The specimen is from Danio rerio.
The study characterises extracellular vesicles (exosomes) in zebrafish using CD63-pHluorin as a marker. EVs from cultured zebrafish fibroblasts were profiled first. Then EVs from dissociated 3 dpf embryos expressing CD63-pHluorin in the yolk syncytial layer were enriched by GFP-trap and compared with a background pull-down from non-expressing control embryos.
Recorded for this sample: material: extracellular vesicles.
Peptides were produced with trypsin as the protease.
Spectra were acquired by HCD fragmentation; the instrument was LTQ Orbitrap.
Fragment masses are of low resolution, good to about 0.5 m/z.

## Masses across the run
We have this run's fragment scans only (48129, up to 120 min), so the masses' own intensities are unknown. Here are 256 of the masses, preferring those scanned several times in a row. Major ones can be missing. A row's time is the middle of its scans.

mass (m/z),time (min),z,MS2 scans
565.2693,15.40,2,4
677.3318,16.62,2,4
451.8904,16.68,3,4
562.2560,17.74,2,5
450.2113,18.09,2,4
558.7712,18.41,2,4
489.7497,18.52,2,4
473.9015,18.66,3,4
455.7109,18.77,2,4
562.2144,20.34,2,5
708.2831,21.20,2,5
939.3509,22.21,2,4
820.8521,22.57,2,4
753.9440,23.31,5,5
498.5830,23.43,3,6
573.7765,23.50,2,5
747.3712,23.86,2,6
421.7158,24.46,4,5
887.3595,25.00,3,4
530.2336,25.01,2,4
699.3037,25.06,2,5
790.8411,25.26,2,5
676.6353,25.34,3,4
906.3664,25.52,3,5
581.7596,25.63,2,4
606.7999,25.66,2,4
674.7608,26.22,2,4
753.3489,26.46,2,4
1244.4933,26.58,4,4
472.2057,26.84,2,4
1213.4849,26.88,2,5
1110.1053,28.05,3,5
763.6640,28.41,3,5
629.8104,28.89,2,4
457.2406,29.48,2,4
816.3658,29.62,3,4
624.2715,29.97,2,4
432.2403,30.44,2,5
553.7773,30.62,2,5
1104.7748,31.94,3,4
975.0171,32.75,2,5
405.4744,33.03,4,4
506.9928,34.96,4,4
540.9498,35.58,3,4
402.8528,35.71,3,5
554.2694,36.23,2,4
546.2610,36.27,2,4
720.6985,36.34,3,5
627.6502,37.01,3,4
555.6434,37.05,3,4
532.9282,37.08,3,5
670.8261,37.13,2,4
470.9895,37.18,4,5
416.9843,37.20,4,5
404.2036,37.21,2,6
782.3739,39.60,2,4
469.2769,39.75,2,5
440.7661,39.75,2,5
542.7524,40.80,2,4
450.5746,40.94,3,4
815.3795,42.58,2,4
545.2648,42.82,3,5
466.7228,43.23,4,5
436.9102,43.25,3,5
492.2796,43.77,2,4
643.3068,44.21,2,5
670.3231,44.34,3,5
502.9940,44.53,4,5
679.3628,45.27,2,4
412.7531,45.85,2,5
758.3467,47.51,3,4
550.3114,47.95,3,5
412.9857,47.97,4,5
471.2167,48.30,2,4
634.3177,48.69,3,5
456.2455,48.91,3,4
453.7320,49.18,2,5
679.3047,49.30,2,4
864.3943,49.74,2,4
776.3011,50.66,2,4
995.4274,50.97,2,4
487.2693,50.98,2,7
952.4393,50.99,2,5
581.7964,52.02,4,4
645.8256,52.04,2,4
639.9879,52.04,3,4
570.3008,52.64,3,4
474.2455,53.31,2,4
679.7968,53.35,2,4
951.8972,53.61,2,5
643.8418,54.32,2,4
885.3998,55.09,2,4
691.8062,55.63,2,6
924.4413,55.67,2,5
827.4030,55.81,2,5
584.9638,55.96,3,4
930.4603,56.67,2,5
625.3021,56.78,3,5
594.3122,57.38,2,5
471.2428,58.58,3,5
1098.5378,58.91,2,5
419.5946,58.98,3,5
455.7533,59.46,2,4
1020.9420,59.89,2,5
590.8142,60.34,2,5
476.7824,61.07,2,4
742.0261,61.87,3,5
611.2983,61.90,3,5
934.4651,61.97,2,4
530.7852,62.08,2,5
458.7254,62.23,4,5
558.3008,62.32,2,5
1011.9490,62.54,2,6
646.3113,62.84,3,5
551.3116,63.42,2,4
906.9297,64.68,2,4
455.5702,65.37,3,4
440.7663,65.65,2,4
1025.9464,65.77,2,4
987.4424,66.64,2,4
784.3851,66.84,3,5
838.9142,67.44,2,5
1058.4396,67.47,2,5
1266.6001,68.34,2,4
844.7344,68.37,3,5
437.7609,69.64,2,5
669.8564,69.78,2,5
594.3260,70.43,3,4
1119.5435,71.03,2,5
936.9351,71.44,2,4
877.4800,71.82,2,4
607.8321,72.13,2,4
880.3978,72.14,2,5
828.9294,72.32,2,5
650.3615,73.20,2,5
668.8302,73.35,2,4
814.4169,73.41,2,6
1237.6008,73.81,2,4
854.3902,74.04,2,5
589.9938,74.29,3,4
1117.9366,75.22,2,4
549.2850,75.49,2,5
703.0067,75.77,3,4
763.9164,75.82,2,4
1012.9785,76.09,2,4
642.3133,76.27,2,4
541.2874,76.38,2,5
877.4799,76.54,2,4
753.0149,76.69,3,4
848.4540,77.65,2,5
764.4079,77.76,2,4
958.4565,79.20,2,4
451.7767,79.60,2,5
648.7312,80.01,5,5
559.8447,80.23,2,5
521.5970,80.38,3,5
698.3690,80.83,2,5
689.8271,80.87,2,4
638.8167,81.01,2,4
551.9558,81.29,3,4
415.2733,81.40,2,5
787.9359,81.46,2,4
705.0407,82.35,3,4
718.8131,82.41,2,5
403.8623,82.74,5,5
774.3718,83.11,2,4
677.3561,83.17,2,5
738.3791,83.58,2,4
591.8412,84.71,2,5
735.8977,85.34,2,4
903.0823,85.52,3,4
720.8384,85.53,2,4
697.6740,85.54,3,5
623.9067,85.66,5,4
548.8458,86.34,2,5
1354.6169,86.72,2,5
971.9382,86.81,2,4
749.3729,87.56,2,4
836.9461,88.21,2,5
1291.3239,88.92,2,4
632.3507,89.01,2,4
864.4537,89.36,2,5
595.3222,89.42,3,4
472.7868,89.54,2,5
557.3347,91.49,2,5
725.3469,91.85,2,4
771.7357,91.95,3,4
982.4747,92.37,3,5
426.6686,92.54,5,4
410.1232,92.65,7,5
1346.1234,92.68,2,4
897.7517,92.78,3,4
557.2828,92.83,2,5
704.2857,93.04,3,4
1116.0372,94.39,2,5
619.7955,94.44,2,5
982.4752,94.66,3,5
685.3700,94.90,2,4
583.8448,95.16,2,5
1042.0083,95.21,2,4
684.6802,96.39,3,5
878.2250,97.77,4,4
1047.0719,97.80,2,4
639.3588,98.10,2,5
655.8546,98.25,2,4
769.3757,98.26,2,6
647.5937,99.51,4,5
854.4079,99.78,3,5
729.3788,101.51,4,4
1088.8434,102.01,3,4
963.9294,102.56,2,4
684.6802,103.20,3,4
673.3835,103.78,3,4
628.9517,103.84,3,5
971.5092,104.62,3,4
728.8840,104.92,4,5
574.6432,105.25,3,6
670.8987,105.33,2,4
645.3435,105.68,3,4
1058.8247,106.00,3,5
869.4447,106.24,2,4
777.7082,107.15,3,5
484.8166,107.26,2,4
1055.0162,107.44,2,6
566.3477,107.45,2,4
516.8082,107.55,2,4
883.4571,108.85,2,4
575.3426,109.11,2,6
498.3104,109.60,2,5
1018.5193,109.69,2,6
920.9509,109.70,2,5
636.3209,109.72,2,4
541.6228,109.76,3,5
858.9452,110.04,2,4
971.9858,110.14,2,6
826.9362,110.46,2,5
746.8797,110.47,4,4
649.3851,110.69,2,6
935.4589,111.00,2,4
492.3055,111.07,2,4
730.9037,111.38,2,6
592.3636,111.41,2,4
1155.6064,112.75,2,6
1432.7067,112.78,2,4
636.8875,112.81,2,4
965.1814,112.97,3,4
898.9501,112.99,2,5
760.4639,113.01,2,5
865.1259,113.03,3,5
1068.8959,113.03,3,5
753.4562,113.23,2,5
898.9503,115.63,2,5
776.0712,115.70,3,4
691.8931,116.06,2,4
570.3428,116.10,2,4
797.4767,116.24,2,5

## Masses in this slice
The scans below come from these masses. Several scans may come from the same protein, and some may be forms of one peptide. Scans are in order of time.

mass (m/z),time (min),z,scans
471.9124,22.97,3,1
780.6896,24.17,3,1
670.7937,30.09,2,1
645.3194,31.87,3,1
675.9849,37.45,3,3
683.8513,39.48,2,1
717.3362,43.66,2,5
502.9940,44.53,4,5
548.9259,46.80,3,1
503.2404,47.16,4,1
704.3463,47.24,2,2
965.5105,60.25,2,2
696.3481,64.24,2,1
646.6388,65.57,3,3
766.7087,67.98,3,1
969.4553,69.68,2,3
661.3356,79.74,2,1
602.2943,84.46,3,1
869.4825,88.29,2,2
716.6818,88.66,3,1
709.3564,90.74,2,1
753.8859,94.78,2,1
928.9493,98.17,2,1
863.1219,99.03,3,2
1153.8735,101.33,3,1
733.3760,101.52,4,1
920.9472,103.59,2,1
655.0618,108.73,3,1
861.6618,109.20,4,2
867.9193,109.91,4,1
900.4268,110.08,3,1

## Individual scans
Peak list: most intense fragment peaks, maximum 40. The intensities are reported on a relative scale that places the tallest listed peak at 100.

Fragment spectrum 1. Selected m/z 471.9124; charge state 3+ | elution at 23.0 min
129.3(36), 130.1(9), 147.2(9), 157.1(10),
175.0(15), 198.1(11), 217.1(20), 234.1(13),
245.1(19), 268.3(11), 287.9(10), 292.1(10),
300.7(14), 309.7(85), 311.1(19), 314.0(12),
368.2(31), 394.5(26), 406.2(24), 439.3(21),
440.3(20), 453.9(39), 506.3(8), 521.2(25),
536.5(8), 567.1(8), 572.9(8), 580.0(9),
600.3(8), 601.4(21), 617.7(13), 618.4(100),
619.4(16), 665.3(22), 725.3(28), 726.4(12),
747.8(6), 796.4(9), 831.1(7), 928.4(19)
Proposed peptides:
1. DEIKPAAAPDTASK 99%
From: procollagen-proline 3-dioxygenase (p3h1, A0A0R4I9E8)
Peak labels: 147.2 is y1+ | 217.1 is y2-NH3+ or a2+ | 234.1 is y2+ | 245.1 is b2+ | 292.1 is b5++ | 309.7 is y6++ | 406.2 is y4+ | 521.2 is y5+ | 600.3 is y6-H2O+ | 601.4 is y6-NH3+ | 618.4 is y6+ | 619.4 is y6+ iso1 | 725.3 is b7+ | 726.4 is b7+ iso1 | 796.4 is b8+ | 928.4 is y10+

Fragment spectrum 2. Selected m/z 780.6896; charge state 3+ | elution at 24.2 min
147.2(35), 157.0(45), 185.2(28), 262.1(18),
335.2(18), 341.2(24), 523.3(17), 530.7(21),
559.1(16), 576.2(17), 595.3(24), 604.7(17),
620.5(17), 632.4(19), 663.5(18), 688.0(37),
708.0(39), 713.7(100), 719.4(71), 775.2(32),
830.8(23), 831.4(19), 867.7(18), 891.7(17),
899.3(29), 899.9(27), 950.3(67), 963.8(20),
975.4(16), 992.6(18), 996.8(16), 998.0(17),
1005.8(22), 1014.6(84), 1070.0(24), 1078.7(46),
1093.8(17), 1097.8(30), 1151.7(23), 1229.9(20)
Proposed peptides:
1. AIQETHDAVADEGQC[Carbamidomethyl]RPEADK 99%
From: Ubiquitin carboxyl-terminal hydrolase (uchl1, Q7ZTI4)
Peak labels: 147.2 is y1+ | 157.0 is a2+ | 185.2 is b2+ | 262.1 is y2+ | 559.1 is y5+ | 576.2 is b11++ | 595.3 is y10++ | 719.4 is y19+++ | 830.8 is y15++ | 891.7 is b16++ | 899.3 is y16++ | 950.3 is y17++ | 1014.6 is y18++ | 1078.7 is y19++ | 1097.8 is b20++ | 1151.7 is b11+

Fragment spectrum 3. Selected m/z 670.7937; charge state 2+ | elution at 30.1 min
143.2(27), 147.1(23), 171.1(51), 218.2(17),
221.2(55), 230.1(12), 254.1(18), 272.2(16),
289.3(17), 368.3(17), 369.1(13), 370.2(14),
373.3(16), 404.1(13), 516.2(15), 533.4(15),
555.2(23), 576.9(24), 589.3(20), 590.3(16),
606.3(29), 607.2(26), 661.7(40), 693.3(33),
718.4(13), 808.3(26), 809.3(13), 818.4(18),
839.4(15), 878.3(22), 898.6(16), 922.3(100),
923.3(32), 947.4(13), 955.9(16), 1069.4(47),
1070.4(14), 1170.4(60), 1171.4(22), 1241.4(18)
Proposed peptides:
1. VATFNDC[Carbamidomethyl]EDAAK 99%
From: Dolichol-phosphate mannosyltransferase subunit 3 (dpm3, Q1LXA2)
Peak labels: 143.2 is a2+ | 147.1 is y1+ | 171.1 is b2+ | 218.2 is y2+ | 254.1 is b3-H2O+ | 272.2 is b3+ | 289.3 is y3+ | 404.1 is y4+ | 516.2 is b5-NH3+ or y5-NH3+ | 533.4 is b5+ or y5+ | 576.9 is y10-H2O++ | 661.7 is precursor-H2O++ | 693.3 is y6+ | 808.3 is y7+ or b7+ | 922.3 is y8+ | 923.3 is y8+ iso1 | 1069.4 is y9+ | 1070.4 is y9+ iso1 | 1170.4 is y10+ | 1171.4 is y10+ iso1 | 1241.4 is y11+

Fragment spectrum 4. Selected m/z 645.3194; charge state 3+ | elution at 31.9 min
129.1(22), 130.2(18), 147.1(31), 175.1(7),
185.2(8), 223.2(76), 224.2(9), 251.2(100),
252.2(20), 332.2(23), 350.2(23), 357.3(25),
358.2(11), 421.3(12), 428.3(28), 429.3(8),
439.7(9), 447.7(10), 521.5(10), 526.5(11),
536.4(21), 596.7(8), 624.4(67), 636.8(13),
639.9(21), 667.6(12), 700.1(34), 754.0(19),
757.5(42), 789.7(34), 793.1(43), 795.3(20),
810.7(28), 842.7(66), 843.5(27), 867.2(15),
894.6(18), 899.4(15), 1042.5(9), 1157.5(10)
Proposed peptides:
1. HLVAN[Deamidated]NKDM[Oxidation]VHDDAPLK 90%
2. HLVANN[Deamidated]KDM[Oxidation]VHDDAPLK 10%
The site of the modification is ambiguous.
From: a variant or close relative of Vitellogenin 1 (vtg1, Q1LWN2)
Peak labels, taking the likeliest candidate: 129.1 is y1-H2O+ | 147.1 is y1+ | 223.2 is a2+ | 251.2 is b2+ | 332.2 is b3-H2O+ | 350.2 is b3+ | 357.3 is y3+ | 421.3 is b4+ | 428.3 is y4+ | 429.3 is y4+ iso1 | 521.5 is y9++ | 536.4 is b5+ | 596.7 is b16+++ | 700.1 is y12++ | 754.0 is b13++ | 757.5 is y13++ | 789.7 is b14++ | 793.1 is y14++ | 795.3 is y7+ | 842.7 is y15++ | 894.6 is b16++ or y8+ | 899.4 is y16++

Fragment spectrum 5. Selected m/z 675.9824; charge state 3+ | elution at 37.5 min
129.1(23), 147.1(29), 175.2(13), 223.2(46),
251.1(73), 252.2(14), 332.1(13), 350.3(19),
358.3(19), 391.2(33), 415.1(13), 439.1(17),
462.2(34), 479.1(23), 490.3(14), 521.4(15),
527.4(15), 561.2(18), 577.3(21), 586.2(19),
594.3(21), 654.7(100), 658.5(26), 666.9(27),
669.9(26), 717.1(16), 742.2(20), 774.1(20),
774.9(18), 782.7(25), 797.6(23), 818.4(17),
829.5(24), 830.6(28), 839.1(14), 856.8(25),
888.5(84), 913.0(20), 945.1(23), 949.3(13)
Proposed peptides:
1. HLVEN[Deamidated]NKDM[Oxidation]VHDDAPFK 85%
2. HLVENN[Deamidated]KDM[Oxidation]VHDDAPFK 10%
The site of the modification is ambiguous.
From: a variant or close relative of Vitellogenin 1 (vtg1, Q1LWN2)
Peak labels, taking the likeliest candidate: 129.1 is y1-H2O+ | 147.1 is y1+ | 223.2 is a2+ | 251.1 is b2+ | 350.3 is b3+ | 391.2 is y3+ | 415.1 is y7++ | 462.2 is y4+ | 479.1 is b4+ | 577.3 is y5+ | 594.3 is b5+ | 717.1 is y12++ | 782.7 is b13++ | 818.4 is b14++ or b7-H2O+ | 829.5 is y7+ | 839.1 is y14++ | 888.5 is y15++ | 945.1 is y16++

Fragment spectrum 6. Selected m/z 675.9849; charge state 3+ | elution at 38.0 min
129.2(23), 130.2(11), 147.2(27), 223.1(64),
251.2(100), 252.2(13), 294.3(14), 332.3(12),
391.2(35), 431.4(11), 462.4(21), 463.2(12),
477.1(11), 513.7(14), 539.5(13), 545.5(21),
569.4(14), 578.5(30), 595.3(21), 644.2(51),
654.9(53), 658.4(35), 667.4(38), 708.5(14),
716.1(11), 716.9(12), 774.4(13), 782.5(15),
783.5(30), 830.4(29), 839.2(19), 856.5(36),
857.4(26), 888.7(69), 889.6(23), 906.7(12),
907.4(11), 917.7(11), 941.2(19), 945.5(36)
Proposed peptides:
1. HLVEN[Deamidated]NKDM[Oxidation]VHDDAPFK 40%
2. HLVENN[Deamidated]KDM[Oxidation]VHDDAPFK 20%
The site of the modification is ambiguous.
From: a variant or close relative of Vitellogenin 1 (vtg1, Q1LWN2), if the peptide is right
Peak labels, taking the likeliest candidate: 129.2 is y1-H2O+ | 147.2 is y1+ | 223.1 is a2+ | 251.2 is b2+ | 294.3 is y2+ | 332.3 is b3-H2O+ | 391.2 is y3+ | 462.4 is y4+ | 578.5 is b15+++ | 839.2 is y14++ | 888.7 is y15++

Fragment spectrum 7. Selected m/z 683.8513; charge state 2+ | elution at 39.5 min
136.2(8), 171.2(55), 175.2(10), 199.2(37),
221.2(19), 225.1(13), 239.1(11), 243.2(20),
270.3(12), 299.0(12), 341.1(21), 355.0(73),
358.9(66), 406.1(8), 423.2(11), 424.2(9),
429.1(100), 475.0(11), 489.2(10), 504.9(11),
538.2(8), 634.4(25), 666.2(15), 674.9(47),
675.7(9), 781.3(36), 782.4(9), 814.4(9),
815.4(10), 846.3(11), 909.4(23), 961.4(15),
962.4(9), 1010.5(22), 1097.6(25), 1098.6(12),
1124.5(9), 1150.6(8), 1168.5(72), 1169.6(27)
Proposed peptides:
1. VVASTQFEATSAR 99%
From: Aminopeptidase (erap1b, A0A8M1PE71)
Peak labels: 171.2 is a2+ | 175.2 is y1+ | 199.2 is b2+ | 270.3 is b3+ | 634.4 is y6+ or y12++ | 674.9 is precursor-H2O++ | 781.3 is y7+ | 782.4 is y7+ iso1 | 909.4 is y8+ | 1010.5 is y9+ | 1097.6 is y10+ | 1098.6 is y10+ iso1 | 1150.6 is y11-H2O+ | 1168.5 is y11+ | 1169.6 is y11+ iso1

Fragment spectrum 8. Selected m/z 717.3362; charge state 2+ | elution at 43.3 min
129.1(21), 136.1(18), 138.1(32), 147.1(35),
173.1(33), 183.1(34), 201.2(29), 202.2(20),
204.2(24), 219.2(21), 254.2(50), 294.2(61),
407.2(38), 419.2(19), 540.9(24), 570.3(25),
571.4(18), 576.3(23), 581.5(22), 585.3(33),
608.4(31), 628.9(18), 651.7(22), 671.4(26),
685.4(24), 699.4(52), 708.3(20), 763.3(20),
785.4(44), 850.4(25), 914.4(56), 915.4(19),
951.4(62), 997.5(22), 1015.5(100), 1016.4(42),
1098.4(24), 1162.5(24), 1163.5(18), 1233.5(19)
Proposed peptides:
1. LSAM[Oxidation]TENTYLM[Oxidation]K 99%
From: a variant or close relative of Vitellogenin 1 (vtg1, Q1LWN2)
Peak labels: 129.1 is y1-H2O+ | 136.1 is imm(Y) | 147.1 is y1+ | 173.1 is a2+ | 183.1 is b2-H2O+ | 201.2 is b2+ | 254.2 is b3-H2O+ | 294.2 is y2+ | 407.2 is y3+ | 419.2 is b4+ | 570.3 is y4+ | 671.4 is y5+ | 708.3 is precursor-H2O++ | 763.3 is b7+ | 785.4 is y6+ | 914.4 is y7+ | 915.4 is y7+ iso1 | 997.5 is y8-H2O+ | 1015.5 is y8+ | 1016.4 is y8+ iso1 | 1162.5 is y9+ | 1163.5 is y9+ iso1 | 1233.5 is y10+

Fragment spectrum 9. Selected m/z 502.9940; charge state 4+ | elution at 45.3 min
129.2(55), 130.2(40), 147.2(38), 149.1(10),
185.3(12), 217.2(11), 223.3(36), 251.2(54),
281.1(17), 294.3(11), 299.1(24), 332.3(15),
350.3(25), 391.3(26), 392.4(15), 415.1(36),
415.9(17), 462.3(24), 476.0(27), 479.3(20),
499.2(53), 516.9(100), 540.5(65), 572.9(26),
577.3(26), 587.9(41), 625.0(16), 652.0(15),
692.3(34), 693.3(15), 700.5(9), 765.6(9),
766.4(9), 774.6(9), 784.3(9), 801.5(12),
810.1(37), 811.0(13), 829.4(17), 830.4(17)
Against scan 5, this peptide measures about 16.98 Da lighter. Shared peaks include that scan's b2+, b3+, b4+, y1+, y3+, y4+, y5+ and y7+. Moved by the same mass, divided by the ion's charge: scan 5's b13++ to 774.6.
Proposed peptides:
1. HLVENNKDMVHDDAPFK 99%
From: a variant or close relative of Vitellogenin 1 (vtg1, Q1LWN2)
Peak labels: 129.2 is y1-H2O+ | 147.2 is y1+ | 223.3 is a2+ | 251.2 is b2+ | 294.3 is y2+ | 332.3 is b3-H2O+ | 350.3 is b3+ | 391.3 is y3+ | 462.3 is y4+ | 476.0 is b8++ | 479.3 is b4+ | 516.9 is b13+++ | 540.5 is b14+++ | 572.9 is b15+++ | 577.3 is y5+ | 587.9 is y10++ | 625.0 is y16+++ | 652.0 is y11++ | 692.3 is y6+ | 693.3 is y6+ iso1 | 765.6 is b13-H2O++ or y13++ | 774.6 is b13++ | 810.1 is b14++ | 829.4 is y7+

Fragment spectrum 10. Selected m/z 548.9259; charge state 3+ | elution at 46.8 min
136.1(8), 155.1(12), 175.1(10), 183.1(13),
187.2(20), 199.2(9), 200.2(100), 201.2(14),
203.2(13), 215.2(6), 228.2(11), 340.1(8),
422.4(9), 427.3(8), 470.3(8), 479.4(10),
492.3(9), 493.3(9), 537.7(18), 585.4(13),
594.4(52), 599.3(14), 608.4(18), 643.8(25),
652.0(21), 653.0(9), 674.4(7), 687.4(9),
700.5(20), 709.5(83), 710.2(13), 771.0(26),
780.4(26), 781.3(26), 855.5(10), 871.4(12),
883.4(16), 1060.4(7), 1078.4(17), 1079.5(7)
Proposed peptides:
1. NIDDGTADRPYSHAL 99%
From: Large ribosomal subunit protein eL27 (rpl27, Q7ZV82)
Peak labels: 136.1 is imm(Y) | 200.2 is a2+ | 203.2 is y2+ | 228.2 is b2+ | 340.1 is y3+ | 422.4 is y7++ | 427.3 is y4+ | 585.4 is y11-H2O++ | 594.4 is y11++ | 599.3 is b6-NH3+ | 652.0 is y12++ | 687.4 is y6+ or b7+ | 700.5 is y13-H2O++ | 709.5 is y13++

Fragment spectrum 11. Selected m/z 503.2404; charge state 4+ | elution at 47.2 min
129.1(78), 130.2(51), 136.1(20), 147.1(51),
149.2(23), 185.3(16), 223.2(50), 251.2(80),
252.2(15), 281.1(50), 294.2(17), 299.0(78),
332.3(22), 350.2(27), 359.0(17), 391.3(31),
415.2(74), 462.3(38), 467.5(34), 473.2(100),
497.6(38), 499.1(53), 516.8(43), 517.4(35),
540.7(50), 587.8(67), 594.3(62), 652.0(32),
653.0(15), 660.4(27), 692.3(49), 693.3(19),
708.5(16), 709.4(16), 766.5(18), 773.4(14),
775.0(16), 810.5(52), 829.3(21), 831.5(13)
Against scan 9, this peptide measures about 0.99 Da heavier. Recurring here: that scan's y1+, y2+, y3+, y4+, y6+, y7+, y10++ and y11++.
Proposed peptides:
1. HLVEN[Deamidated]NKDMVHDDAPFK 65%
2. HLVENN[Deamidated]KDMVHDDAPFK 35%
The site of the modification is ambiguous.
From: a variant or close relative of Vitellogenin 1 (vtg1, Q1LWN2)
Peak labels, taking the likeliest candidate: 129.1 is y1-H2O+ | 147.1 is y1+ | 223.2 is a2+ | 251.2 is b2+ | 294.2 is y2+ | 332.3 is b3-H2O+ | 350.2 is b3+ | 391.3 is y3+ | 415.2 is y7++ | 462.3 is y4+ | 473.2 is y12+++ | 499.1 is precursor-H2O++++ | 540.7 is b14+++ | 587.8 is y10++ | 594.3 is b5+ | 652.0 is y11++ | 692.3 is y6+ | 693.3 is y6+ iso1 | 708.5 is b12-H2O++ or b6+ | 766.5 is y13++ | 775.0 is b13++ | 810.5 is b14++ | 829.3 is y7+

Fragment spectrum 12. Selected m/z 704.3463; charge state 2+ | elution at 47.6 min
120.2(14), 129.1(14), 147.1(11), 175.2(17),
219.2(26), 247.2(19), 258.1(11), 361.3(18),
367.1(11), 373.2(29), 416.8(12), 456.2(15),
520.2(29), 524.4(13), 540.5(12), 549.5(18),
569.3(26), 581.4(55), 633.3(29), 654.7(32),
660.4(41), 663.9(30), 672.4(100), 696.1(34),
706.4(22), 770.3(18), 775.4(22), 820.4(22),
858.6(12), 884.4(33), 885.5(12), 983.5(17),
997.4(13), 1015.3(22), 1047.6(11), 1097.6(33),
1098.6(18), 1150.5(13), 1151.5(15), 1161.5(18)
Proposed peptides:
1. VFNYNHLM[Oxidation]PTR 99%
From: Large ribosomal subunit protein eL27 (rpl27, Q7ZV82)
Peak labels: 120.2 is imm(F) | 175.2 is y1+ | 219.2 is a2+ | 247.2 is b2+ | 258.1 is y2-H2O+ | 361.3 is b3+ | 373.2 is y3+ | 520.2 is y4+ | 524.4 is b4+ or y8++ | 581.4 is y9++ | 633.3 is y5+ | 654.7 is y10++ | 770.3 is y6+ | 775.4 is b6+ | 884.4 is y7+ | 885.5 is y7+ iso1 | 1047.6 is y8+ | 1161.5 is y9+

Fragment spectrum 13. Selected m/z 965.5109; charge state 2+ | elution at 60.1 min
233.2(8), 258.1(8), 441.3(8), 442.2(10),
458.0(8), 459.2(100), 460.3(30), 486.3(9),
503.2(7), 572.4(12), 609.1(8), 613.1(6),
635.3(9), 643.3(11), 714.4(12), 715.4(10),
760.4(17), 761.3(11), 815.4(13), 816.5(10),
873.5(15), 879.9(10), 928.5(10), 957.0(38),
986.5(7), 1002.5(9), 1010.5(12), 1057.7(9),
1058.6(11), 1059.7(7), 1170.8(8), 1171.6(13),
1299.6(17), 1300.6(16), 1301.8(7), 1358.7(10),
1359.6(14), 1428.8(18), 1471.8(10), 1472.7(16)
Proposed peptides:
1. ATNSEKEIELTAALPSQK 99%
From: a variant or close relative of Vitellogenin 1 (vtg1, Q1LWN2)
Peak labels: 258.1 is y2-NH3+ | 441.3 is y4-H2O+ | 442.2 is y4-NH3+ | 459.2 is y4+ | 460.3 is y4+ iso1 | 486.3 is b5-NH3+ | 503.2 is b5+ | 572.4 is y5+ | 609.1 is b11++ | 613.1 is b6-H2O+ | 643.3 is y6+ | 714.4 is y7+ | 760.4 is b7+ | 761.3 is b7+ iso1 | 815.4 is y8+ | 873.5 is b8+ | 879.9 is y16++ | 928.5 is y9+ | 957.0 is precursor-H2O++ | 1002.5 is b9+ | 1057.7 is y10+ | 1170.8 is y11+ | 1299.6 is y12+ | 1300.6 is y12+ iso1 | 1358.7 is b13+ | 1471.8 is b14+

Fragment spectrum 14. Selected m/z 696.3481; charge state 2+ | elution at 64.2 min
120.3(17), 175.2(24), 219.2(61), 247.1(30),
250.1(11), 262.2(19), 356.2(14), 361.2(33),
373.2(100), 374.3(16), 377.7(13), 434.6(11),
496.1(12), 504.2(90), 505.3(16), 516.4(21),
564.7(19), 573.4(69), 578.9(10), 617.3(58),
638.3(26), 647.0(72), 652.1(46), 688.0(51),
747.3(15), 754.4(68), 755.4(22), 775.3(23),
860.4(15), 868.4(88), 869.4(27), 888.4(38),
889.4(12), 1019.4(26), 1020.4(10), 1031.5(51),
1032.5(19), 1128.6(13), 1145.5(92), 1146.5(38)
Relative to scan 12, the neutral mass is about 16.00 Da lighter. Recurring here: that scan's b2+, b3+, b6+, y1+ and y3+. Moved by the same mass: scan 12's y4+ to 504.2, y5+ to 617.3, y6+ to 754.4, y7+ to 868.4, y8+ to 1031.5.
Proposed peptides:
1. VFNYNHLMPTR 99%
From: Large ribosomal subunit protein eL27 (rpl27, Q7ZV82)
Peak labels: 175.2 is y1+ | 219.2 is a2+ | 247.1 is b2+ | 356.2 is y3-NH3+ | 361.2 is b3+ | 373.2 is y3+ | 374.3 is y3+ iso1 | 377.7 is y6++ | 434.6 is y7++ | 504.2 is y4+ | 505.3 is y4+ iso1 | 516.4 is y8++ | 573.4 is y9++ | 617.3 is y5+ | 638.3 is b5+ | 647.0 is y10++ | 747.3 is a6+ | 754.4 is y6+ | 755.4 is y6+ iso1 | 775.3 is b6+ | 860.4 is a7+ | 868.4 is y7+ | 869.4 is y7+ iso1 | 888.4 is b7+ | 889.4 is b7+ iso1 | 1019.4 is b8+ | 1020.4 is b8+ iso1 | 1031.5 is y8+ | 1032.5 is y8+ iso1 | 1145.5 is y9+ | 1146.5 is y9+ iso1

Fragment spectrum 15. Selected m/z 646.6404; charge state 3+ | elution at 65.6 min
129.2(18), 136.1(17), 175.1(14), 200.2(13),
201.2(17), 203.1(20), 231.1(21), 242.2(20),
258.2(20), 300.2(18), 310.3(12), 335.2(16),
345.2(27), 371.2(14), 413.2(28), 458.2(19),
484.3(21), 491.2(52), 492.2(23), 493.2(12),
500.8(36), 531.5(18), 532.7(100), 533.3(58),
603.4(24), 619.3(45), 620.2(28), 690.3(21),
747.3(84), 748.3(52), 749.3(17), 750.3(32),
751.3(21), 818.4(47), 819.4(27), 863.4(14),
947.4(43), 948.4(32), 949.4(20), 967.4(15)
Proposed peptides:
1. TQ[Deamidated]NIYELQEAGAQGVC[Carbamidomethyl]R 90%
2. TQN[Deamidated]IYELQEAGAQGVC[Carbamidomethyl]R 5%
The site of the modification is ambiguous.
From: a variant or close relative of Vitellogenin 1 (vtg1, Q1LWN2)
Peak labels, taking the likeliest candidate: 136.1 is imm(Y) | 175.1 is y1+ | 203.1 is a2+ | 231.1 is b2+ | 310.3 is y5++ | 335.2 is y2+ | 345.2 is b3+ | 458.2 is b4+ | 491.2 is y4+ | 492.2 is y4+ iso1 | 603.4 is b5-H2O+ | 619.3 is y5+ | 690.3 is y6+ | 747.3 is y7+ | 748.3 is y7+ iso1 | 750.3 is b6+ | 818.4 is y8+ | 819.4 is y8+ iso1 | 863.4 is b7+ | 947.4 is y9+ | 948.4 is y9+ iso1

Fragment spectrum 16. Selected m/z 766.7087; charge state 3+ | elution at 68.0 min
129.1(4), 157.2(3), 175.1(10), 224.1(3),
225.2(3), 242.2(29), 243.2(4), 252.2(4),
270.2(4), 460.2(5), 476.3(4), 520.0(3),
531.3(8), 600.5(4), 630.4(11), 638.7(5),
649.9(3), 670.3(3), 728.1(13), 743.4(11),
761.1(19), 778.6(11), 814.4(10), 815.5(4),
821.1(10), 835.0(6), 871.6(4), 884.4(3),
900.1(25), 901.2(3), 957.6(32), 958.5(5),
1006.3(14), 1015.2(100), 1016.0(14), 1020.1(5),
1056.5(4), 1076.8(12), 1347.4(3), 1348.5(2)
Proposed peptides:
1. [Acetyl]-NIDDGTADRPYSHALVAGIDR 85%
From: Large ribosomal subunit protein eL27 (rpl27, Q7ZV82)
Peak labels: 129.1 is a1+ | 175.1 is y1+ | 242.2 is a2+ | 252.2 is b2-H2O+ | 270.2 is b2+ | 460.2 is y4+ | 476.3 is y9++ | 520.0 is y10++ | 531.3 is y5+ | 600.5 is y17+++ | 630.4 is y6+ | 638.7 is y18+++ | 649.9 is y12++ | 728.1 is y13++ | 743.4 is y7+ | 761.1 is precursor-H2O+++ | 778.6 is b14++ | 814.4 is y8+ | 815.5 is y8+ iso1 | 821.1 is y15++ | 835.0 is b15++ | 871.6 is y16++ | 884.4 is b16++ | 900.1 is y17++ | 957.6 is y18++ | 1006.3 is y19-H2O++ | 1015.2 is y19++

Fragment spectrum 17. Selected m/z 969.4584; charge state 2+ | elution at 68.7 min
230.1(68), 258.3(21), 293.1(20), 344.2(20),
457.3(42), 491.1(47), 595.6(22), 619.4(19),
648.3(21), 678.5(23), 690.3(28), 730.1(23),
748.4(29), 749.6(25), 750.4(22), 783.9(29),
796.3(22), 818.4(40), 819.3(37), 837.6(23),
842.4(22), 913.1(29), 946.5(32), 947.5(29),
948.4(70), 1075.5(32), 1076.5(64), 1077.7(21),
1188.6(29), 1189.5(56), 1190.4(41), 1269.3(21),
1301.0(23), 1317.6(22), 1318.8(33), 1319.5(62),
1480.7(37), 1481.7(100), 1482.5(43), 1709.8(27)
Proposed peptides:
1. TQNIYELQ[Deamidated]EAGAQGVC[Carbamidomethyl]R 35%
2. TQNIYELQEAGAQGVC[Carbamidomethyl]R via the M+1 peak 20%
3. TQNIYELQEAGAQ[Deamidated]GVC[Carbamidomethyl]R 15%
From: a variant or close relative of Vitellogenin 1 (vtg1, Q1LWN2), if the peptide is right
Peak labels, taking the likeliest candidate: 230.1 is b2+ | 344.2 is b3+ | 457.3 is b4+ | 491.1 is y4+ | 595.6 is y11++ | 619.4 is y5+ | 690.3 is y6+ | 818.4 is y8+ | 1076.5 is y10+ | 1189.5 is y11+ | 1190.4 is y11+ iso1 | 1318.8 is y12+ | 1319.5 is b12+ | 1481.7 is y13+ | 1482.5 is y13+ iso1

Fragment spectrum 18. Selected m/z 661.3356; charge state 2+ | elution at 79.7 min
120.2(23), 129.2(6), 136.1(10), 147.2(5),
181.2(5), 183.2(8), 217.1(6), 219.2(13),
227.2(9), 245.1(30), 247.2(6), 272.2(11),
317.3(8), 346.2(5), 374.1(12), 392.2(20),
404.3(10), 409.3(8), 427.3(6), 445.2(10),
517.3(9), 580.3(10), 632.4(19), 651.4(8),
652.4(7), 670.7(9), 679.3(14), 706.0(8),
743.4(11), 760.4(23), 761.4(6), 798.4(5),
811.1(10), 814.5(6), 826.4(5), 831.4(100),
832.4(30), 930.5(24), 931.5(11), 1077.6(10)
Proposed peptides:
1. EDFVAQDLSGLK 99%
From: Protein SSUH2 homolog (ssuh2, Q08C76)
Peak labels: 120.2 is imm(F) | 129.2 is y1-H2O+ | 147.2 is y1+ | 217.1 is a2+ | 227.2 is b2-H2O+ | 245.1 is b2+ | 317.3 is y3+ | 374.1 is b3-H2O+ | 392.2 is b3+ | 404.3 is y4+ | 517.3 is y5+ | 632.4 is y6+ | 743.4 is y7-NH3+ | 760.4 is y7+ | 761.4 is y7+ iso1 | 814.5 is y8-NH3+ | 831.4 is y8+ | 832.4 is y8+ iso1 | 930.5 is y9+ | 931.5 is y9+ iso1 | 1077.6 is y10+

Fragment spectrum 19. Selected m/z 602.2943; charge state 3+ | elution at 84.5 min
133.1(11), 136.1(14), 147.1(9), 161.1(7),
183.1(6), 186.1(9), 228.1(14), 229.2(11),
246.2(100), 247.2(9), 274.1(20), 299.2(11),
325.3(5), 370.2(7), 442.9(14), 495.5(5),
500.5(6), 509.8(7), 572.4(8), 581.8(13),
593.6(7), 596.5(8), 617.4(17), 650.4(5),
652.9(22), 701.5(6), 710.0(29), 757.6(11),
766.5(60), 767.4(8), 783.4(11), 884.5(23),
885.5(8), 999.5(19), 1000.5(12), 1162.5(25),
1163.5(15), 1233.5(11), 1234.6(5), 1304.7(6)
Proposed peptides:
1. C[Carbamidomethyl]ILNAAYDTGFRFEK 99%
From: a variant or close relative of Vitellogenin 1 (vtg1, Q1LWN2)
Peak labels: 133.1 is a1+ | 136.1 is imm(Y) | 147.1 is y1+ | 246.2 is a2+ | 274.1 is b2+ | 370.2 is b3-NH3+ | 442.9 is y7++ | 500.5 is y8++ | 572.4 is b5+ | 581.8 is y9++ | 596.5 is precursor-H2O+++ | 617.4 is y10++ | 652.9 is y11++ | 710.0 is y12++ | 757.6 is y13-H2O++ | 766.5 is y13++ | 783.4 is y6+ | 884.5 is y7+ | 885.5 is y7+ iso1 | 999.5 is y8+ | 1000.5 is y8+ iso1 | 1162.5 is y9+ | 1163.5 is y9+ iso1 | 1233.5 is y10+ | 1234.6 is y10+ iso1 | 1304.7 is y11+

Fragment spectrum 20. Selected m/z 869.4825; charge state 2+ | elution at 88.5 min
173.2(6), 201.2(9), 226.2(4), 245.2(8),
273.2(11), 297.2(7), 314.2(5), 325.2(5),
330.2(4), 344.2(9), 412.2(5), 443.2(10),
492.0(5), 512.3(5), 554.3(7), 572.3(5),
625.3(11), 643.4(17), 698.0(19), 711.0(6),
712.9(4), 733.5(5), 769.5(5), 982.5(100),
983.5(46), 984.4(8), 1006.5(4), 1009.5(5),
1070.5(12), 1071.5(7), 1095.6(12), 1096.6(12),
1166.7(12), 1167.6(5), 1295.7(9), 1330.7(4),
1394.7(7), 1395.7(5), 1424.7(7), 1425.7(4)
Proposed peptides:
1. SIIEEAIPMVTGPKPR 99%
From: a variant or close relative of Vitellogenin 1 (vtg1, Q1LWN2)
Peak labels: 173.2 is a2+ | 201.2 is b2+ | 297.2 is b3-NH3+ | 314.2 is b3+ | 443.2 is b4+ | 492.0 is y9++ | 572.3 is b5+ | 625.3 is b6-H2O+ | 643.4 is b6+ | 712.9 is y13++ | 769.5 is y14++ | 982.5 is y9+ | 983.5 is y9+ iso1 | 1095.6 is y10+ | 1166.7 is y11+ | 1295.7 is y12+ | 1424.7 is y13+ | 1425.7 is y13+ iso1

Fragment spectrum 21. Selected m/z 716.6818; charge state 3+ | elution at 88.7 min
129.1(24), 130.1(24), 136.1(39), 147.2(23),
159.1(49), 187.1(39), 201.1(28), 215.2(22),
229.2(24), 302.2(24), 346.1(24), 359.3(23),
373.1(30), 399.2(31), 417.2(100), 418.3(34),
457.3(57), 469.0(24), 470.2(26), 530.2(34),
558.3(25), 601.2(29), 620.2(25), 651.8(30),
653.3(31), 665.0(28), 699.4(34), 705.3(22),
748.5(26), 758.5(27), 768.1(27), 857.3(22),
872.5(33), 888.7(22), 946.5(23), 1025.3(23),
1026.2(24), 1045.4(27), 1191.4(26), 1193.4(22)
Proposed peptides:
1. VSADLETIQM[Oxidation]TASLAMH[Carbamidomethyl]EK 30%
2. VSADLETIQM[Oxidation]TASLAMHE[Carbamidomethyl]K 5%
The site of the modification is ambiguous.
From: a variant or close relative of Vitellogenin 1 (vtg1, Q1LWN2), if the peptide is right
Peak labels, taking the likeliest candidate: 129.1 is y1-H2O+ | 130.1 is y1-NH3+ | 147.2 is y1+ | 159.1 is a2+ | 187.1 is b2+ | 373.1 is b4+ | 470.2 is y3+ | 601.2 is y4+ | 758.5 is y13-H2O++ | 872.5 is y7+ | 888.7 is y15++ | 1025.3 is y18++ | 1191.4 is y10+

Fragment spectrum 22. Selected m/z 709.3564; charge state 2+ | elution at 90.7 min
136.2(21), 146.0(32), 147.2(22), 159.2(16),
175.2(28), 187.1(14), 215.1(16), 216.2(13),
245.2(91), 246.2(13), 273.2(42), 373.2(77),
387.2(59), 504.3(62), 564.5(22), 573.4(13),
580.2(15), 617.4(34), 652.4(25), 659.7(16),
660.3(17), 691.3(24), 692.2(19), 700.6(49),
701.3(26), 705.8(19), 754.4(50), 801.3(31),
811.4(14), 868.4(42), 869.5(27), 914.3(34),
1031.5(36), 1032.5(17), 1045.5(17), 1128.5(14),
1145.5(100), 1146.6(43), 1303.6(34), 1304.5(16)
Against scan 14, this peptide measures about 26.02 Da heavier. The peaks in common include that scan's y3+, y4+, y5+, y6+, y7+, y8+, y9+ and y9++. Shifted by that mass: that scan's b2+ to 273.2, b3+ to 387.2, b6+ to 801.3, b7+ to 914.3, b8+ to 1045.5.
Proposed peptides:
1. [Delta:H(2)C(2)]-VFNYNHLMPTR 60%
From: Large ribosomal subunit protein eL27 (rpl27, Q7ZV82), if the peptide is right
Peak labels: 136.2 is imm(Y) | 175.2 is y1+ | 245.2 is a2+ | 273.2 is b2+ | 373.2 is y3+ | 387.2 is b3+ | 504.3 is y4+ | 564.5 is y9-H2O++ | 573.4 is y9++ | 617.4 is y5+ | 700.6 is precursor-H2O++ | 701.3 is precursor-NH3++ | 754.4 is y6+ | 801.3 is b6+ | 868.4 is y7+ | 869.5 is y7+ iso1 | 914.3 is b7+ | 1031.5 is y8+ | 1032.5 is y8+ iso1 | 1045.5 is b8+ | 1128.5 is y9-NH3+ | 1145.5 is y9+ | 1146.6 is y9+ iso1

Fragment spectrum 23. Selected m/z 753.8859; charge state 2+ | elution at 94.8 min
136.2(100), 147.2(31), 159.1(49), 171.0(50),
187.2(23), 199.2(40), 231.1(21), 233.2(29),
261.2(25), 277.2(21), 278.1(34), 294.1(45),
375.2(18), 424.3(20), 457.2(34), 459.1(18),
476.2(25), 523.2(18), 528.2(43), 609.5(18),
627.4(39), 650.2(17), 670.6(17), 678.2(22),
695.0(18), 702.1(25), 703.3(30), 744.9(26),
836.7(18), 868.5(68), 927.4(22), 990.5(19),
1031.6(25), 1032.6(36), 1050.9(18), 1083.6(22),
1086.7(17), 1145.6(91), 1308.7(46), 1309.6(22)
Proposed peptides:
1. TPYNYLQVAYFK 99%
From: procollagen-proline 3-dioxygenase (p3h1, A0A0R4I9E8)
Peak labels: 136.2 is imm(Y) | 147.2 is y1+ | 171.0 is a2+ | 199.2 is b2+ | 277.2 is y2-NH3+ | 294.1 is y2+ | 457.2 is y3+ | 459.1 is b4-NH3+ | 476.2 is b4+ | 528.2 is y4+ | 627.4 is y5+ | 703.3 is y11++ | 744.9 is precursor-H2O++ | 868.5 is y7+ | 1031.6 is y8+ | 1032.6 is b9-H2O+ | 1145.6 is y9+ | 1308.7 is y10+ | 1309.6 is y10+ iso1

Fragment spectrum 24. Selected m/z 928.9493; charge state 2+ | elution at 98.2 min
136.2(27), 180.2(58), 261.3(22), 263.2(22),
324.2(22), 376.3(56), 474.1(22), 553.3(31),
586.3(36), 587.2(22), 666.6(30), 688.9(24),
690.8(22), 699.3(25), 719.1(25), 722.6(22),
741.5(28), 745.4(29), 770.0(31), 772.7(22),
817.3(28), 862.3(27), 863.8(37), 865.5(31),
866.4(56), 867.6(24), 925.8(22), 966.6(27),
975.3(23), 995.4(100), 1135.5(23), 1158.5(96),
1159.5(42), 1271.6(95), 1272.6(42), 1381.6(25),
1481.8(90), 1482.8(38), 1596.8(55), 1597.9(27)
Proposed peptides:
1. LM[Oxidation]DPLLYEYAGTW[Oxidation]PR 65%
2. LM[Oxidation]DPLLYEYAGTWP[Oxidation]R 10%
The site of the modification is ambiguous.
From: a variant or close relative of Vitellogenin 1 (vtg1, Q1LWN2), if the peptide is right
Peak labels, taking the likeliest candidate: 136.2 is imm(Y) | 261.3 is b2+ | 376.3 is b3+ | 474.1 is y3+ | 586.3 is b5+ | 699.3 is b6+ | 741.5 is y12++ | 862.3 is b7+ | 866.4 is y7+ | 867.6 is y7+ iso1 | 995.4 is y8+ | 1158.5 is y9+ | 1159.5 is y9+ iso1 | 1271.6 is y10+ | 1272.6 is y10+ iso1 | 1481.8 is y12+ | 1482.8 is y12+ iso1 | 1596.8 is y13+ | 1597.9 is y13+ iso1

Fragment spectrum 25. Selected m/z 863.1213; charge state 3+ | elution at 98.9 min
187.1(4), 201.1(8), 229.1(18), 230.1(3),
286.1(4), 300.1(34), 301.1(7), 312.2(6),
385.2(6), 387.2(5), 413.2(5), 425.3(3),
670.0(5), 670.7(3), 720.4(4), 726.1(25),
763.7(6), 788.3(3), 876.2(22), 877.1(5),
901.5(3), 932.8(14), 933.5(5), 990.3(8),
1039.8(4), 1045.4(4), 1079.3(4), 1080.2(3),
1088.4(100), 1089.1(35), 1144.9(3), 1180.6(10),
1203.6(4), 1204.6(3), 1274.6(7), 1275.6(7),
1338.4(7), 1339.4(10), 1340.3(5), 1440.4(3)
Proposed peptides:
1. VEALPVDLPEHIASASFETHAVVR 90%
From: a variant or close relative of Vitellogenin 1 (vtg1, Q1LWN2)
Peak labels: 187.1 is y3++ | 201.1 is a2+ | 229.1 is b2+ | 300.1 is b3+ | 385.2 is a4+ | 413.2 is b4+ | 726.1 is y20+++ | 876.2 is y16++ | 932.8 is y17++ | 990.3 is y18++ | 1039.8 is y19++ | 1088.4 is y20++ | 1144.9 is y21++ | 1203.6 is y11+ | 1204.6 is y11+ iso1 | 1274.6 is y12+

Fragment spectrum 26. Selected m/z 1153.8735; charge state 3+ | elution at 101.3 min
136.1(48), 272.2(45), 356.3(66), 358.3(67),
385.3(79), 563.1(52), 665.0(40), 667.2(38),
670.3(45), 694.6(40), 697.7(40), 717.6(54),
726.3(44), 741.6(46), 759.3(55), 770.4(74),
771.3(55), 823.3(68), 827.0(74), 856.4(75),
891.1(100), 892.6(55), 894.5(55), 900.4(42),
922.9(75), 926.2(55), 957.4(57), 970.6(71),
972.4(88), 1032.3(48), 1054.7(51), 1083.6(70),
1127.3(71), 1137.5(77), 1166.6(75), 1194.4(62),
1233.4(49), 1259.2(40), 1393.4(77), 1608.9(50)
Proposed peptides:
1. AFHMDYYHTPLM[Dioxidation]IGAAGSAYM[Oxidation]INDAATILPR 30%
2. AFHM[Dioxidation]DYYHTPLMIGAAGSAYM[Oxidation]INDAATILPR 5%
The site of the modification is ambiguous.
From: a variant or close relative of Vitellogenin 1 (vtg1, Q1LWN2), if the peptide is right
Peak labels, taking the likeliest candidate: 136.1 is imm(Y) | 272.2 is y2+ | 356.3 is b3+ | 385.3 is y3+ | 670.3 is y6+ | 741.6 is y7+ | 770.4 is b12++ | 827.0 is b13++ | 856.4 is y8+ | 891.1 is b15++ | 926.2 is b16++ | 970.6 is y9+ | 1083.6 is y10+ | 1166.6 is b9+ | 1608.9 is y15+

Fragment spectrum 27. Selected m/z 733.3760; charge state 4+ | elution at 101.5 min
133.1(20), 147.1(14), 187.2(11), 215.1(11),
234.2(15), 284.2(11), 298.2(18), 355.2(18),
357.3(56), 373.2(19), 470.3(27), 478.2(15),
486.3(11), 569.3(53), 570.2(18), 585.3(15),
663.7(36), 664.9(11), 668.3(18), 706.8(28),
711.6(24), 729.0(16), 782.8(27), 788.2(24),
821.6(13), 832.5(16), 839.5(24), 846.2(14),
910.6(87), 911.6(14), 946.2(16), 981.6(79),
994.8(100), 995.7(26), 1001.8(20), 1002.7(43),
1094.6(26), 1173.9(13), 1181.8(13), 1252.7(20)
Proposed peptides:
1. HC[Carbamidomethyl]TAVPTC[Carbamidomethyl]P[Oxidation]AELLRPIHEIATEAISK 20%
2. HC[Carbamidomethyl]TAVP[Oxidation]TC[Carbamidomethyl]PAELLRPIHEIATEAISK 20%
The site of the modification is ambiguous.
From: a variant or close relative of Vitellogenin 1 (vtg1, Q1LWN2), if the peptide is right
Peak labels, taking the likeliest candidate: 147.1 is y1+ | 234.2 is y2+ | 298.2 is b2+ | 470.3 is b4+ | 569.3 is b5+ | 570.2 is b5+ iso1 | 729.0 is precursor-H2O++++ | 788.2 is y21+++ | 832.5 is y8+ | 846.2 is y15++ | 910.6 is y16++ | 946.2 is y17++ | 1002.7 is y18++ | 1181.8 is y21++

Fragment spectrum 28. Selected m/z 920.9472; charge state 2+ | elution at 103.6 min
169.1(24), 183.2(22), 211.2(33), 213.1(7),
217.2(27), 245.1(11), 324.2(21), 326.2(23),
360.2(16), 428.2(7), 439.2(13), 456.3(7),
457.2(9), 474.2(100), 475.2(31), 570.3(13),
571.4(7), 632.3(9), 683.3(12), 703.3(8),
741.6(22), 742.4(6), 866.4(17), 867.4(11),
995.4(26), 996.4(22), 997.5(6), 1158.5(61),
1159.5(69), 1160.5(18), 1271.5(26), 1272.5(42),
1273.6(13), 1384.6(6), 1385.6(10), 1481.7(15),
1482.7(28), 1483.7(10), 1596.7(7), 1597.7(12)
Proposed peptides:
1. LMDPLLYEYAGTW[Oxidation]PR 65%
2. LMDPLLYEYAGTWP[Oxidation]R 10%
The site of the modification is ambiguous.
From: a variant or close relative of Vitellogenin 1 (vtg1, Q1LWN2), if the peptide is right
Peak labels, taking the likeliest candidate: 217.2 is a2+ | 245.1 is b2+ | 360.2 is b3+ | 439.2 is b4-H2O+ | 456.3 is y3-H2O+ | 457.2 is b4+ | 474.2 is y3+ | 475.2 is y3+ iso1 | 570.3 is b5+ | 632.3 is y5+ | 683.3 is b6+ | 703.3 is y6+ | 741.6 is y12++ | 866.4 is y7+ | 867.4 is y7+ iso1 | 995.4 is y8+ | 1158.5 is y9+ | 1271.5 is y10+ | 1384.6 is y11+ | 1481.7 is y12+ | 1596.7 is y13+

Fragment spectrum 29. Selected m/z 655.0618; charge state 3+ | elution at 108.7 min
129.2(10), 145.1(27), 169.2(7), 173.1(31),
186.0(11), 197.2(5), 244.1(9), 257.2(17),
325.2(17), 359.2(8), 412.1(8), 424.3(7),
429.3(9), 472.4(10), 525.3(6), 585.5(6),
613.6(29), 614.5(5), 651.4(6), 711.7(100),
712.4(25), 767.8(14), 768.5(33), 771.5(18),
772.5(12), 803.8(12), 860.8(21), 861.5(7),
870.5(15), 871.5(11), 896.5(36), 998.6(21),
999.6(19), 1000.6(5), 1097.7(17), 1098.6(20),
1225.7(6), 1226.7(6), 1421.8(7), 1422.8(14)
Proposed peptides:
1. TAANALPVKVQVDAILALR 99%
From: a variant or close relative of Vitellogenin 1 (vtg1, Q1LWN2)
Peak labels: 145.1 is a2+ | 173.1 is b2+ | 244.1 is b3+ | 359.2 is y3+ | 412.1 is b5-NH3+ | 429.3 is b5+ | 472.4 is y4+ | 525.3 is b6-NH3+ | 585.5 is y5+ | 613.6 is y11++ | 711.7 is y13++ | 767.8 is y14++ | 771.5 is y7+ | 803.8 is y15++ | 860.8 is y16++ | 870.5 is y8+ | 871.5 is y8+ iso1 | 896.5 is y17++ | 998.6 is y9+ | 1097.7 is y10+ | 1225.7 is y11+ | 1421.8 is y13+

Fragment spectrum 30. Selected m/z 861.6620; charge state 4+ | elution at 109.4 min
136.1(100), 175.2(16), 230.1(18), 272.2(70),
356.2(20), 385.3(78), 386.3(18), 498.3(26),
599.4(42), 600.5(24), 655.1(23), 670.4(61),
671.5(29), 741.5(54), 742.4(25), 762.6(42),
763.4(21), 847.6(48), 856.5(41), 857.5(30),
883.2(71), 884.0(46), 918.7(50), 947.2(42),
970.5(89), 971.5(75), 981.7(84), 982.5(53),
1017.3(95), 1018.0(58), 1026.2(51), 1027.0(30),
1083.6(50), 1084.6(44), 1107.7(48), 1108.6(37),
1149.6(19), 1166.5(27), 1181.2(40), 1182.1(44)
Proposed peptides:
1. AFHMDYYHTPLM[Oxidation]IGAAGSAYM[Oxidation]INDAATILPR 80%
2. AFHM[Oxidation]DYYHTPLMIGAAGSAYM[Oxidation]INDAATILPR 15%
The site of the modification is ambiguous.
From: a variant or close relative of Vitellogenin 1 (vtg1, Q1LWN2)
Peak labels, taking the likeliest candidate: 136.1 is imm(Y) | 175.2 is y1+ | 272.2 is y2+ | 356.2 is b3+ | 385.3 is y3+ | 386.3 is y3+ iso1 | 498.3 is y4+ | 599.4 is y5+ | 670.4 is y6+ | 671.5 is y6+ iso1 | 741.5 is y7+ | 742.4 is y7+ iso1 | 762.6 is b12++ | 847.6 is b14++ | 856.5 is y8+ | 883.2 is b15++ | 918.7 is b16++ | 947.2 is b17++ | 970.5 is y9+ | 1026.2 is b19++ | 1083.6 is y10+ | 1107.7 is b20++ | 1166.5 is b9+ | 1181.2 is b21++

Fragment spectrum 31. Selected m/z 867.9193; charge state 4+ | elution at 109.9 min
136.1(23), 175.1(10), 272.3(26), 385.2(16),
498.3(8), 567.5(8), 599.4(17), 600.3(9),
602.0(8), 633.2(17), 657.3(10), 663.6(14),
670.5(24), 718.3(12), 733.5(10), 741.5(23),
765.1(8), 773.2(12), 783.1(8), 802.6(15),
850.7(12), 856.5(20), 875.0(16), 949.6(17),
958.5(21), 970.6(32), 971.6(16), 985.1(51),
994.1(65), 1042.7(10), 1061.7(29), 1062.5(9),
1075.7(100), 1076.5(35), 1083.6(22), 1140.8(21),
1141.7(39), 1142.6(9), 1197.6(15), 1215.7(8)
Proposed peptides: no confident match

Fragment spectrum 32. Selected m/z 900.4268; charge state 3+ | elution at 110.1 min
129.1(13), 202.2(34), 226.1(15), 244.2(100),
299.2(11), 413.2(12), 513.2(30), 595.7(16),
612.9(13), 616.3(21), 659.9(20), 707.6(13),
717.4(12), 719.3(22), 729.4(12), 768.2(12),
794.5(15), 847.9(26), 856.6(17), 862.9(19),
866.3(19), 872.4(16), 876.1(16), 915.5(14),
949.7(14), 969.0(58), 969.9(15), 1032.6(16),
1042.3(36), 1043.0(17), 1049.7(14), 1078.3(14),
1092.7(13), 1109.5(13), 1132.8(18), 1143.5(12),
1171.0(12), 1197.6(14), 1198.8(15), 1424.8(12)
Proposed peptides:
1. SNTGGQAFPQC[Carbamidomethyl]VFDHWQILPGDPK 90%
From: Elongation factor 2b (eef2b, Q6P3J5)
Peak labels: 129.1 is y1-H2O+ | 202.2 is b2+ | 226.1 is y2-H2O+ | 244.2 is y2+ | 513.2 is y5+ | 616.3 is b7+ | 719.3 is y18+++ | 856.6 is y14++ | 969.0 is y16++ | 1042.3 is y17++ | 1078.3 is y18++ | 1171.0 is b21++ or y20++

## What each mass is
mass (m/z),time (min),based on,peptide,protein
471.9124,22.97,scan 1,DEIKPAAAPDTASK,p3h1
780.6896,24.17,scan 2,AIQETHDAVADEGQC[Carbamidomethyl]RPEADK,uchl1
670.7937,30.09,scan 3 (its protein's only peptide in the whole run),VATFNDC[Carbamidomethyl]EDAAK,dpm3 (rests on one peptide)
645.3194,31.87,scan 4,HLVAN[Deamidated]NKDM[Oxidation]VHDDAPLK (site uncertain),a variant or close relative of vtg1
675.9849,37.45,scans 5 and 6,HLVEN[Deamidated]NKDM[Oxidation]VHDDAPFK (site uncertain),a variant or close relative of vtg1
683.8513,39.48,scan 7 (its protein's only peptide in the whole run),VVASTQFEATSAR,erap1b (rests on one peptide)
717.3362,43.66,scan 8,LSAM[Oxidation]TENTYLM[Oxidation]K,a variant or close relative of vtg1
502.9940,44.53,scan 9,HLVENNKDMVHDDAPFK,a variant or close relative of vtg1
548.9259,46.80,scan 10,NIDDGTADRPYSHAL,rpl27
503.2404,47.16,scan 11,HLVEN[Deamidated]NKDMVHDDAPFK (site uncertain),a variant or close relative of vtg1
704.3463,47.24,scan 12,VFNYNHLM[Oxidation]PTR,rpl27
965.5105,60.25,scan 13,ATNSEKEIELTAALPSQK,a variant or close relative of vtg1
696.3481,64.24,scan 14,VFNYNHLMPTR,rpl27
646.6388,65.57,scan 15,TQ[Deamidated]NIYELQEAGAQGVC[Carbamidomethyl]R (site uncertain),a variant or close relative of vtg1
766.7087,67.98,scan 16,[Acetyl]-NIDDGTADRPYSHALVAGIDR,rpl27
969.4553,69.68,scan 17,TQNIYELQ[Deamidated]EAGAQGVC[Carbamidomethyl]R (only a guess),"a variant or close relative of vtg1, if the peptide is right"
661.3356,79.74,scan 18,EDFVAQDLSGLK,ssuh2
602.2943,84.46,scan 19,C[Carbamidomethyl]ILNAAYDTGFRFEK,a variant or close relative of vtg1
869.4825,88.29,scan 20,SIIEEAIPMVTGPKPR,a variant or close relative of vtg1
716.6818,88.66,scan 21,VSADLETIQM[Oxidation]TASLAMH[Carbamidomethyl]EK (only a guess),"a variant or close relative of vtg1, if the peptide is right"
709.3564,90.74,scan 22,[Delta:H(2)C(2)]-VFNYNHLMPTR (uncertain),"rpl27, if the peptide is right"
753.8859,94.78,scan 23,TPYNYLQVAYFK,p3h1
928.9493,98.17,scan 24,LM[Oxidation]DPLLYEYAGTW[Oxidation]PR (uncertain),"a variant or close relative of vtg1, if the peptide is right"
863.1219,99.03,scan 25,VEALPVDLPEHIASASFETHAVVR,a variant or close relative of vtg1
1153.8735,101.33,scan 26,AFHMDYYHTPLM[Dioxidation]IGAAGSAYM[Oxidation]INDAATILPR (only a guess),"a variant or close relative of vtg1, if the peptide is right"
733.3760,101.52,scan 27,HC[Carbamidomethyl]TAVPTC[Carbamidomethyl]P[Oxidation]AELLRPIHEIATEAISK (only a guess),"a variant or close relative of vtg1, if the peptide is right"
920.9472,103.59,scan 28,LMDPLLYEYAGTW[Oxidation]PR (uncertain),"a variant or close relative of vtg1, if the peptide is right"
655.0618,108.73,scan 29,TAANALPVKVQVDAILALR,a variant or close relative of vtg1
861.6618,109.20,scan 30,AFHMDYYHTPLM[Oxidation]IGAAGSAYM[Oxidation]INDAATILPR (site uncertain),a variant or close relative of vtg1
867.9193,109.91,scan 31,unassigned,-
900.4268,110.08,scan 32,SNTGGQAFPQC[Carbamidomethyl]VFDHWQILPGDPK,eef2b

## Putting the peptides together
- Scans 1 and 23: 2 peptides of procollagen-proline 3-dioxygenase (p3h1, A0A0R4I9E8). These scans cover residues 141-152 and 445-458 of its 829 residues.
- Scans 4, 5, 8, 9, 11, 13, 15, 19, 20, 25, 29 and 30: 10 peptides of Vitellogenin 1 (vtg1, Q1LWN2) or of its close relatives. Scans 6, 17, 21, 24, 26, 27 and 28 may belong here too.
- Scans 10, 12, 14 and 16: 3 peptides of Large ribosomal subunit protein eL27 (rpl27, Q7ZV82). These scans cover residues 28-48 and 74-84 of its 136 residues. Scan 22 may belong here too.